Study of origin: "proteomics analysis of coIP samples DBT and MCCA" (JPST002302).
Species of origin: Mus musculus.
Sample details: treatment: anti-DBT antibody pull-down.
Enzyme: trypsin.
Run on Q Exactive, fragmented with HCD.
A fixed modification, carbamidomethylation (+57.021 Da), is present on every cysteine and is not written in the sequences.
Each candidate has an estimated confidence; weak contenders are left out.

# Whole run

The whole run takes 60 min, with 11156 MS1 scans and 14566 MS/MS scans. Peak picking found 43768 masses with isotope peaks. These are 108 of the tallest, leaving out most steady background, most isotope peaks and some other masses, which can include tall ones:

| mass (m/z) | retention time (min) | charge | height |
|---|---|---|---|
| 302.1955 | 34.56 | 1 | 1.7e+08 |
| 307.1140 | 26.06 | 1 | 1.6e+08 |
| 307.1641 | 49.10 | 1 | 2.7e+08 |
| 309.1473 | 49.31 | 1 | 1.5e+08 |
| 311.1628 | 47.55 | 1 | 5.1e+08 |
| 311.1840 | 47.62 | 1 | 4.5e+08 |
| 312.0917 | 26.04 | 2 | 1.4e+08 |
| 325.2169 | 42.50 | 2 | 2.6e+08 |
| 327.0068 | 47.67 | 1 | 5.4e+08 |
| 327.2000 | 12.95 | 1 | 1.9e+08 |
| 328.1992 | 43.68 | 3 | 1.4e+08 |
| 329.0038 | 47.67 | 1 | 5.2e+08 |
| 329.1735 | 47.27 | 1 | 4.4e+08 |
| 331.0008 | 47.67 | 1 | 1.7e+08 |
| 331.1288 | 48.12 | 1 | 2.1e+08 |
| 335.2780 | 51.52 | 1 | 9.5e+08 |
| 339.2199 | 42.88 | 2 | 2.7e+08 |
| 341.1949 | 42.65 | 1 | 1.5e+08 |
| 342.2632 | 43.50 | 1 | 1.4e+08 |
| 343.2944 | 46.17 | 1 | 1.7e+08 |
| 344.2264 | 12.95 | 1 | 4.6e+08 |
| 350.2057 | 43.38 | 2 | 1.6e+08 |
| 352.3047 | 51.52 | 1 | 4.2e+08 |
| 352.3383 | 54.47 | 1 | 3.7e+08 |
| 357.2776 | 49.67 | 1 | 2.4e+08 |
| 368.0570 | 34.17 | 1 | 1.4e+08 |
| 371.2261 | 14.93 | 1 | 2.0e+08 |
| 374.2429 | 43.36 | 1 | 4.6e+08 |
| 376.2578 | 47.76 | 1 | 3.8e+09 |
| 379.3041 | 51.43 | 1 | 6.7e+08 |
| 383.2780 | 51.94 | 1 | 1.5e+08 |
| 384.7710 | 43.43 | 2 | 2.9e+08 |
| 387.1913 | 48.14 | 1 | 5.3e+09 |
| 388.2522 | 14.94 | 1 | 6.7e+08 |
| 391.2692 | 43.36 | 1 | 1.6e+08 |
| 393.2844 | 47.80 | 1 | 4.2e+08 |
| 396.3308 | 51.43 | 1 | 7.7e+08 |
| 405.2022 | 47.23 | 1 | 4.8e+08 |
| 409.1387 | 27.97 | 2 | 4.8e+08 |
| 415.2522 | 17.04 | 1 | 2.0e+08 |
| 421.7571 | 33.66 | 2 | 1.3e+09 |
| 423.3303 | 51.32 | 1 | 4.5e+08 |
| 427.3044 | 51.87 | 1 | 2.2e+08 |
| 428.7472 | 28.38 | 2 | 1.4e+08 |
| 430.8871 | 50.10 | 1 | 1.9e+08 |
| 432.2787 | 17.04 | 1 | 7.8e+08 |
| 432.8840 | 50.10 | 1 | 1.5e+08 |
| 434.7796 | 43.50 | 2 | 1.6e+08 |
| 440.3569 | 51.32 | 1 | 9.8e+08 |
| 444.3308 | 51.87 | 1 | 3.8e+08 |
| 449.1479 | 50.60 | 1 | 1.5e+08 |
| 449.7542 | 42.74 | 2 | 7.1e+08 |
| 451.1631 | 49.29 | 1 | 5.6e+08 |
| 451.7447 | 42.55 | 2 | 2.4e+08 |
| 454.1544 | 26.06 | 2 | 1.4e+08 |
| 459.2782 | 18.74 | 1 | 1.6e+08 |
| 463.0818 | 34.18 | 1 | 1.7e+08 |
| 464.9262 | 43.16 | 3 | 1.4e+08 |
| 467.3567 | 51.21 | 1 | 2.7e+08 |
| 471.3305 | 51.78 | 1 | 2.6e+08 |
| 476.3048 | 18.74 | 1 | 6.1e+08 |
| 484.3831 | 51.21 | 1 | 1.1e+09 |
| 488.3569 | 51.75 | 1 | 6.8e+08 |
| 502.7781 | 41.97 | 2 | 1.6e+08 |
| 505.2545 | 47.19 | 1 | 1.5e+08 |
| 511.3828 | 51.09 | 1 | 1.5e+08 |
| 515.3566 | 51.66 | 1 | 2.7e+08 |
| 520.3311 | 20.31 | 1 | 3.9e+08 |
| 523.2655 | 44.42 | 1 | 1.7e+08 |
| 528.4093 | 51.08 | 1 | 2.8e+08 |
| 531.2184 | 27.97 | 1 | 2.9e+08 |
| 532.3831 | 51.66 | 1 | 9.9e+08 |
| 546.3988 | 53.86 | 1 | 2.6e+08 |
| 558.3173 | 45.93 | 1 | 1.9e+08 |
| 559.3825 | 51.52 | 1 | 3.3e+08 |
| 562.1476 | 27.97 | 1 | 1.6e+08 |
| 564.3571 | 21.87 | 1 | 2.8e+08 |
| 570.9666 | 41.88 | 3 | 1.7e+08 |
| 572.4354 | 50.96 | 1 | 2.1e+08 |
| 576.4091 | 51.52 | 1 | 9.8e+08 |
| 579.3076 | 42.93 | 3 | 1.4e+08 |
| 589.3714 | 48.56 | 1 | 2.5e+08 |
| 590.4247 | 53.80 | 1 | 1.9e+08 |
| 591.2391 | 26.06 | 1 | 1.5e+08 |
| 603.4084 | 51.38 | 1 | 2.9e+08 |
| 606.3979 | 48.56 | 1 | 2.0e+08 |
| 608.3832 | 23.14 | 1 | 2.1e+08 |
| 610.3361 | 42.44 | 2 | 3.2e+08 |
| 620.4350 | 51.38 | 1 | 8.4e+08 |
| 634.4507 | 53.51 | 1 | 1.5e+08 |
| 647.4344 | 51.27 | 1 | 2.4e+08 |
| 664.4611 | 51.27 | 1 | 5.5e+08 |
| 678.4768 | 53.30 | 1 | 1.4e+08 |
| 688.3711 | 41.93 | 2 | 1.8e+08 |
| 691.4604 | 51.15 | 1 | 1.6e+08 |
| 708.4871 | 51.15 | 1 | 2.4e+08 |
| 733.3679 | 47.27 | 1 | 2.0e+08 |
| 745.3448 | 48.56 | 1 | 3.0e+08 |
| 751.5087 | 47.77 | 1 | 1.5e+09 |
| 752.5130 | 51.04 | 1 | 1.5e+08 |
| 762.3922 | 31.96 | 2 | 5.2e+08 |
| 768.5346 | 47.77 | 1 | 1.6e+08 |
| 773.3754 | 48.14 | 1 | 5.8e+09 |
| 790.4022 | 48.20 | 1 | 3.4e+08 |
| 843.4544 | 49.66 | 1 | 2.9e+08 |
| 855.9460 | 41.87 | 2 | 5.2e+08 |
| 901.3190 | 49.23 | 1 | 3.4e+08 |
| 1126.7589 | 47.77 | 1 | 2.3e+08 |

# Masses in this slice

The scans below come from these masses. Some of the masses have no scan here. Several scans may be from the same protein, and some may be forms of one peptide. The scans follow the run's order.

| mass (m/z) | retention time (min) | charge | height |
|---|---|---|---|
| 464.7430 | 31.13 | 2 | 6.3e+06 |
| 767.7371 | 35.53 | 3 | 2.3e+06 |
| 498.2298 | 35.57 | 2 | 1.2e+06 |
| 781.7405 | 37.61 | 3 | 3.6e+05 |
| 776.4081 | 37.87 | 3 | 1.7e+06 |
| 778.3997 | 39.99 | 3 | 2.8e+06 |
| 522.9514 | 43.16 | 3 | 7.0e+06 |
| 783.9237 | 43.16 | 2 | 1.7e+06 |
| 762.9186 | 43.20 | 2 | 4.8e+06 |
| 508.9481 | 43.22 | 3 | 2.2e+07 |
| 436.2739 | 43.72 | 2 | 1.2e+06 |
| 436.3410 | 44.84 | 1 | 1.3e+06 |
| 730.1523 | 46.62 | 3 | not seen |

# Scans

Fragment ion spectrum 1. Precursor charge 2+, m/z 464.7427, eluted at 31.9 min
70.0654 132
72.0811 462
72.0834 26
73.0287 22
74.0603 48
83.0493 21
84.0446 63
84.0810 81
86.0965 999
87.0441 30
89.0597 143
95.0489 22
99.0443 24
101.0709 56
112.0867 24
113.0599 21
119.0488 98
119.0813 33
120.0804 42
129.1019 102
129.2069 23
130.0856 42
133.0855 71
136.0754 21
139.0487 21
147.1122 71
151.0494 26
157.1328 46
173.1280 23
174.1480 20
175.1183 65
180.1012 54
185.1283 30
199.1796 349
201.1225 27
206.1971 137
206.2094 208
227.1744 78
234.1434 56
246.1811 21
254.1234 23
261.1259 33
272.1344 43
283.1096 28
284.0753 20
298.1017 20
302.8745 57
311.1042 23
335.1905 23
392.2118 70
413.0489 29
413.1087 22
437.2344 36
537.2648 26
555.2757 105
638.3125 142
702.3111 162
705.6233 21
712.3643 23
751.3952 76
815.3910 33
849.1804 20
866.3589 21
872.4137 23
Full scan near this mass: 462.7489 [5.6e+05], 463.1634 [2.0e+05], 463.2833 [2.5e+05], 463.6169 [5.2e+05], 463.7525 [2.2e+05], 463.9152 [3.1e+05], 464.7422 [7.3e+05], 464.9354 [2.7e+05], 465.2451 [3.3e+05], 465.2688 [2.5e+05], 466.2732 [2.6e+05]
Top candidate: IIFM(diox)GSTK (prob. 0.70)
Peak labels: 86.0965 Imm-L/I, 199.1796 a2, 702.3111 y6, 129.1019 y1-H2O, 84.0810 Imm-K-NH3, 227.1744 b2, 147.1122 y1, 392.2118 y4, 74.0603 Imm-T, 130.0856 y1-NH3, 120.0804 Imm-F, 815.3910 y7, 335.1905 y3

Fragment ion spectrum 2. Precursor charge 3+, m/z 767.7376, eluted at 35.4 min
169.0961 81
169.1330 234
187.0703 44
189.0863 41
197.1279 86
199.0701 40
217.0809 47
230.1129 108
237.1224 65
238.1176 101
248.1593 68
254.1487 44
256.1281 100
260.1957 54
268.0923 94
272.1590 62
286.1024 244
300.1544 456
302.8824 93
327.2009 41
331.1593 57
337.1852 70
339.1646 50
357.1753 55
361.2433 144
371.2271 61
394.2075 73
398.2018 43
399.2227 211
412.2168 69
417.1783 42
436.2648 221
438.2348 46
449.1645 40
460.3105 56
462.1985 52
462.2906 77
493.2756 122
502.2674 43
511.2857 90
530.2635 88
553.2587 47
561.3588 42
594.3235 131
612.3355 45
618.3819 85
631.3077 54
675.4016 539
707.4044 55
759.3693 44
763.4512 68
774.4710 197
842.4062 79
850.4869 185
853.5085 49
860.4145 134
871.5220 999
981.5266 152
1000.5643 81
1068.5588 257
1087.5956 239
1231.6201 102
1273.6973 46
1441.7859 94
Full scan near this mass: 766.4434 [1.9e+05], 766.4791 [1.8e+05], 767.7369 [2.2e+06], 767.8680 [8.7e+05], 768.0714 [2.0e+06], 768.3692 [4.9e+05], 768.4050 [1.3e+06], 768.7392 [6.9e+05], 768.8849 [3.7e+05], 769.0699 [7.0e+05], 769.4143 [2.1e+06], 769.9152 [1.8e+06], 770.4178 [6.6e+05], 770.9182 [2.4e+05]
Top candidate: ADIVMTQTPASVSEPVGGTVTIK (prob. 0.99)
Peak labels: 871.5220 y9, 675.4016 y7, 300.1544 b3, 1087.5956 y11, 169.1330 internal-PV-CO, 436.2648 y9²⁺, 399.2227 b4, 774.4710 y8, 361.2433 y3, 860.4145 b8, 230.1129 internal-TQ, 238.1176 internal-PAS-H2O, 256.1281 internal-PAS, 1441.7859 y15, 511.2857 internal-PVGGTV, 530.2635 b5, 197.1279 internal-PV, 618.3819 y6, 169.0961 internal-PA, 1000.5643 y10, 842.4062 b8-H2O, 412.2168 internal-PVGGT, 272.1590 a3, 371.2271 a4, 331.1593 internal-TQT, 460.3105 y4, 357.1753 internal-TPAS, 260.1957 y2, 631.3077 b6, 462.1985 internal-MTQT, 853.5085 y9-H2O, 217.0809 internal-SE, 1273.6973 y13, 254.1487 internal-PVG, 759.3693 b7, 187.0703 b2, 502.2674 a5, 398.2018 internal-QTPA, 561.3588 y5, 189.0863 internal-SE-CO, 199.0701 internal-SE-H2O

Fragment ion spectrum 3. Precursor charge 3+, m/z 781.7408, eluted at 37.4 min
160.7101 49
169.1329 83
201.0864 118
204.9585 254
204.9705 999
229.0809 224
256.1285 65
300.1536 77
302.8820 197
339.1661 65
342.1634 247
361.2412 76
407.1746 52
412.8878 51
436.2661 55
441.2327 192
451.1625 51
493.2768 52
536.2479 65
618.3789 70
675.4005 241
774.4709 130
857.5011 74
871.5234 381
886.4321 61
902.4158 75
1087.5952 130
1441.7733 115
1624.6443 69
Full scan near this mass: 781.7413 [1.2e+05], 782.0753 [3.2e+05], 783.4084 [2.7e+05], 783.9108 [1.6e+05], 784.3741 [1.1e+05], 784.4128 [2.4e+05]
Relative to scan 2, the neutral mass is about 42.01 Da heavier. Shared peaks include scan 2's y3, y6, y7, y8, y9, y9²⁺, y11 and y15. Moved by the same mass: scan 2's b2 to 229.0809, b3 to 342.1634, b4 to 441.2327, b8 to 902.4158.
Top candidate: (ac)-ADIVMTQTPASVSEPVGGTVTIK (prob. 0.90)
Peak labels: 871.5234 y9, 342.1634 b3, 675.4005 y7, 229.0809 b2, 441.2327 b4, 774.4709 y8, 1087.5952 y11, 201.0864 a2, 1441.7733 y15, 361.2412 y3, 902.4158 b8, 618.3789 y6, 256.1285 internal-PAS, 436.2661 y9²⁺

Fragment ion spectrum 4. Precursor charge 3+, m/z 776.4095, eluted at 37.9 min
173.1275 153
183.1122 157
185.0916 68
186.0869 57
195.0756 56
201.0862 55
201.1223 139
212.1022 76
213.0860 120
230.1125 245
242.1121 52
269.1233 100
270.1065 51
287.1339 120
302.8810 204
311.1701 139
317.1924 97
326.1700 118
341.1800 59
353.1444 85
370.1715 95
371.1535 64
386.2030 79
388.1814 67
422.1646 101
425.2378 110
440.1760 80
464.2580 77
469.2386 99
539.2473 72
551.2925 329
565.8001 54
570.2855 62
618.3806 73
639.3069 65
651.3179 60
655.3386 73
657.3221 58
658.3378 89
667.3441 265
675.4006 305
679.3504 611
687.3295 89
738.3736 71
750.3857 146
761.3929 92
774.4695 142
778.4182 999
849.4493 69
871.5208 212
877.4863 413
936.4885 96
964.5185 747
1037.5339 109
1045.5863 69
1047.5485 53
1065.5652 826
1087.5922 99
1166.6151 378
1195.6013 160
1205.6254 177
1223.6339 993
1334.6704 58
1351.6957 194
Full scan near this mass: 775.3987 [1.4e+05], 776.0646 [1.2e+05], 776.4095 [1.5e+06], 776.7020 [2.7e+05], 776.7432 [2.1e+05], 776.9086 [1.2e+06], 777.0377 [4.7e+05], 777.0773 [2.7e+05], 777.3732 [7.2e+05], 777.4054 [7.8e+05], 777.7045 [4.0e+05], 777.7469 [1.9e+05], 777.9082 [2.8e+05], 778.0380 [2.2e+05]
Top candidate: (+26)-ADIVMTQTPASVSEPVGGTVTIK (prob. 0.35)
Peak labels: 675.4006 y7, 871.5208 y9, 774.4695 y8, 213.0860 b2, 326.1700 b3, 425.2378 b4, 1087.5922 y11, 618.3806 y6, 185.0916 a2, 657.3221 b6, 195.0756 b2-H2O

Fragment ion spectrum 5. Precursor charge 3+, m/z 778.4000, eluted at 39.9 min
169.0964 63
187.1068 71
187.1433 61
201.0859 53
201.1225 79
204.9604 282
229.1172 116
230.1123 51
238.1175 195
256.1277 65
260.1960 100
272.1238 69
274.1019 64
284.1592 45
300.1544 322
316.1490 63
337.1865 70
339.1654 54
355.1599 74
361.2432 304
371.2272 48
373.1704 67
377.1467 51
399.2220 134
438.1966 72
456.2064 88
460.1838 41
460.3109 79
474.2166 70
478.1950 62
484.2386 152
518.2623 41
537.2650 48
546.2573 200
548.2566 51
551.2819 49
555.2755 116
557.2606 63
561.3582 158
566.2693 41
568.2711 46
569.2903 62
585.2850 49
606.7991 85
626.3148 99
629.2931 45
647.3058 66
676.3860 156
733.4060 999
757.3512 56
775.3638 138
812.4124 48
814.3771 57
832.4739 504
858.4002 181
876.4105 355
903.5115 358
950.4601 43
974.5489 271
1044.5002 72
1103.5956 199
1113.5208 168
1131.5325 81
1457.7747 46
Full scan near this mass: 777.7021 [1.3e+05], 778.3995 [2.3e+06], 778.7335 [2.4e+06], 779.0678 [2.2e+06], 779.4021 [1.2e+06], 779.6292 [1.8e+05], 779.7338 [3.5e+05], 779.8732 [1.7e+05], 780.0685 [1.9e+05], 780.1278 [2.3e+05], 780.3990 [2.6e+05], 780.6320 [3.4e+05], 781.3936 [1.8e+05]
Top candidate: ADIVM(ox)TQTPASVSEP(ox)VGGTVTIK (prob. 0.45)
Peak labels: 876.4105 b8, 300.1544 b3, 361.2432 y3, 546.2573 b5, 1103.5956 y11, 238.1175 internal-PAS-H2O, 858.4002 b8-H2O, 1113.5208 b11-H2O, 561.3582 y5, 775.3638 b7, 399.2220 b4, 260.1960 y2, 1131.5325 b11, 460.3109 y4, 1044.5002 b10, 647.3058 b6, 256.1277 internal-PAS, 316.1490 internal-VSE, 478.1950 internal-M(ox)TQT, 757.3512 b7-H2O, 377.1467 internal-M(ox)TQ, 371.2272 a4, 812.4124 b8-CH4SO, 1457.7747 y15, 629.2931 b6-H2O, 518.2623 a5

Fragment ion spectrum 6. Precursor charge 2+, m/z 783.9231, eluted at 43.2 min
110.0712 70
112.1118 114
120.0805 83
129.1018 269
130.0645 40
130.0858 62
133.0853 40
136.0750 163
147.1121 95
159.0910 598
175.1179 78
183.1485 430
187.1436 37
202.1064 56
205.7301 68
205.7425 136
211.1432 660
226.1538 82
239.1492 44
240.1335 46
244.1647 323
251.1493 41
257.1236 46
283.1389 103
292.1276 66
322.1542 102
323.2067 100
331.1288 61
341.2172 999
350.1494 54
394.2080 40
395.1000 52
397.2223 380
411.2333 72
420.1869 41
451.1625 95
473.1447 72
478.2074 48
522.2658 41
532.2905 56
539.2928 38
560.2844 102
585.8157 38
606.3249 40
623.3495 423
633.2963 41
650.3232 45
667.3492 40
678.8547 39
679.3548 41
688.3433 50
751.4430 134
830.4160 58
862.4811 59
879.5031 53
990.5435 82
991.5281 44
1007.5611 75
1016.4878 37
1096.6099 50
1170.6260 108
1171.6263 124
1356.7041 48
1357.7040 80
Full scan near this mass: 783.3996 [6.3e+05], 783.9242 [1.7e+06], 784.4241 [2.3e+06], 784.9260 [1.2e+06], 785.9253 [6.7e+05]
Top candidate: (ac)-LAWFQQKPGQPPK (prob. 0.85)
Peak labels: 341.2172 y3, 159.0910 Imm-W, 623.3495 y6, 244.1647 y2, 129.1018 y1-H2O, 751.4430 y7, 283.1389 internal-PGQ, 560.2844 b4, 323.2067 y3-H2O, 147.1121 y1, 120.0805 Imm-F, 226.1538 y2-H2O, 1007.5611 y9, 411.2333 internal-QKPG, 130.0858 y1-NH3, 862.4811 y8-NH3, 532.2905 a4, 879.5031 y8, 688.3433 b5, 257.1236 internal-QQ, 606.3249 y6-NH3

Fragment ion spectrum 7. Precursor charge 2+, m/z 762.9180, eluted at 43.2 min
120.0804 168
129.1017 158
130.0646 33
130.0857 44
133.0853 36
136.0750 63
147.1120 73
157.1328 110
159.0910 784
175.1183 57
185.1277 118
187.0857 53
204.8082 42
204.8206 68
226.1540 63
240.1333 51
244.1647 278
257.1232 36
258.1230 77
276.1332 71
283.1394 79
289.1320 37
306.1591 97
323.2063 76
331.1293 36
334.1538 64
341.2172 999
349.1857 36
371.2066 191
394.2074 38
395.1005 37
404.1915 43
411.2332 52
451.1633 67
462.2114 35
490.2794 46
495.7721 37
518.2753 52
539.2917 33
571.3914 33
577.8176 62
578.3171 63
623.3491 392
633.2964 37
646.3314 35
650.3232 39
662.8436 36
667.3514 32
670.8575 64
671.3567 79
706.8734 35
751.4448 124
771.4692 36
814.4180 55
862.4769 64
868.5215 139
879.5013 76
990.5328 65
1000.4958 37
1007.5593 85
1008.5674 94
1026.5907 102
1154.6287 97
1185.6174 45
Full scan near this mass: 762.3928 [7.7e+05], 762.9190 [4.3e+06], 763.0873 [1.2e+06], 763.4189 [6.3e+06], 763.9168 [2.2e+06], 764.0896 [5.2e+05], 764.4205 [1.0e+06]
Relative to scan 6, this peptide measures about 42.01 Da lighter. Recurring here: scan 6's y1, y2, y3, y6, y7, y8 and y9. Moved by the same mass: scan 6's b4 to 518.2753, b5 to 646.3314.
Top candidate: LAWFQQKPGQPPK (prob. 0.99)
Peak labels: 341.2172 y3, 159.0910 Imm-W, 623.3491 y6, 244.1647 y2, 371.2066 b3, 120.0804 Imm-F, 129.1017 y1-H2O, 751.4448 y7, 185.1277 b2, 157.1328 a2, 306.1591 internal-WF-CO, 1154.6287 y10, 1008.5674 y9 M+1, 1007.5593 y9, 671.3567 y11²⁺ M+1, 283.1394 internal-PGQ, 258.1230 internal-AW, 323.2063 y3-H2O, 879.5013 y8, 147.1120 y1, 276.1332 internal-FQ, 990.5328 y9-NH3, 670.8575 y11²⁺, 862.4769 y8-NH3, 334.1538 internal-WF, 578.3171 y10²⁺ M+1, 226.1540 y2-H2O, 577.8176 y10²⁺, 518.2753 b4, 411.2332 internal-QKPG, 490.2794 a4, 130.0857 y1-NH3, 404.1915 internal-FQQ, 495.7721 y9-NH3²⁺, 257.1232 internal-QQ, 646.3314 b5, 462.2114 internal-WFQ

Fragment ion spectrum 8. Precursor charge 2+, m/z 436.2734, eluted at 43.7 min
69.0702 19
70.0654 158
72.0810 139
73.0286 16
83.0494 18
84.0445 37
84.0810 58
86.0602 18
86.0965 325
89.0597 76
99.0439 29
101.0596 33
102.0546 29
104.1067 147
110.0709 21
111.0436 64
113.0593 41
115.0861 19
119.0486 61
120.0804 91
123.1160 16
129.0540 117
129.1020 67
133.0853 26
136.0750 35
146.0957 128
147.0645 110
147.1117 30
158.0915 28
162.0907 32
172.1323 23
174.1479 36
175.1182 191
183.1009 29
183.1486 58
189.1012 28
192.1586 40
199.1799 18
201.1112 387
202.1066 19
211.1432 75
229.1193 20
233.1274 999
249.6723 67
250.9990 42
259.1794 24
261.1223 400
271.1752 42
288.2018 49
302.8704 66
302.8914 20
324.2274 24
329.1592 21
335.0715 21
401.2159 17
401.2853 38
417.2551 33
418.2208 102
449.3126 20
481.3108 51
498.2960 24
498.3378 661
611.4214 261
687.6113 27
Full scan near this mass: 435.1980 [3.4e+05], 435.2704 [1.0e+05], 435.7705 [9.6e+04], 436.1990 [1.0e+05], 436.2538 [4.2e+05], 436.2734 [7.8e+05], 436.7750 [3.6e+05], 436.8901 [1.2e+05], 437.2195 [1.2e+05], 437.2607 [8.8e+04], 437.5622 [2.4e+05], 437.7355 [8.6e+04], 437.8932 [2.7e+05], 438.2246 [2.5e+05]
Top candidate: M(ox)LLPLLR (prob. 0.99)
Peak labels: 498.3378 y4, 261.1223 b2, 86.0965 Imm-L/I, 611.4214 y5, 175.1182 y1, 70.0654 Imm-P, 211.1432 internal-LP, 249.6723 y4²⁺, 183.1486 internal-LP-CO, 481.3108 y4-NH3, 288.2018 y2, 271.1752 y2-NH3, 401.2853 y3, 158.0915 y1-NH3, 324.2274 internal-LLP

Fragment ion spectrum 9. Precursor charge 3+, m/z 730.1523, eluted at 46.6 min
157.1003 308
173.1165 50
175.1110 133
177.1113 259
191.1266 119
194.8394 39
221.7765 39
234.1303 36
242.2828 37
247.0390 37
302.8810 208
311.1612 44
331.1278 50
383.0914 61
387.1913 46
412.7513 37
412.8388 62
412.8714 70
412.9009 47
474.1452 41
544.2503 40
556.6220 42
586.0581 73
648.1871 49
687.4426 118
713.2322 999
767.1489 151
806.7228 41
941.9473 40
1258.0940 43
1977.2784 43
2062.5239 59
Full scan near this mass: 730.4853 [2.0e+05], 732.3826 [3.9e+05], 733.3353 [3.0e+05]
Top candidate: no reliable match

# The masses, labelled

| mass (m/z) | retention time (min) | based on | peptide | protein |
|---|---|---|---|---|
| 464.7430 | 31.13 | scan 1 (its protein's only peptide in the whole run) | IIFM(diox)GSTK (uncertain) | Setd3, if the peptide is right (rests on one peptide) |
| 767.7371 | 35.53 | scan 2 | ADIVMTQTPASVSEPVGGTVTIK | - |
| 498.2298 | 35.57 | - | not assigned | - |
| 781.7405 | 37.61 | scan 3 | (ac)-ADIVMTQTPASVSEPVGGTVTIK | - |
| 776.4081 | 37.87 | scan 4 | (+26)-ADIVMTQTPASVSEPVGGTVTIK (only a guess) | - |
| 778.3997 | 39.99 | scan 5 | ADIVM(ox)TQTPASVSEP(ox)VGGTVTIK (only a guess) | - |
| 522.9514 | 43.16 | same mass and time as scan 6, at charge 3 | (ac)-LAWFQQKPGQPPK | - |
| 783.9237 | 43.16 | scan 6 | (ac)-LAWFQQKPGQPPK | - |
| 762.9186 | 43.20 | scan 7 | LAWFQQKPGQPPK | - |
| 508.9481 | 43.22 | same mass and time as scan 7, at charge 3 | LAWFQQKPGQPPK | - |
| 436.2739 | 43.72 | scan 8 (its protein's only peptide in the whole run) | M(ox)LLPLLR | Rab12 (rests on one peptide) |
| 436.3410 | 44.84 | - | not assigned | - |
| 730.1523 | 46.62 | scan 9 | not assigned | - |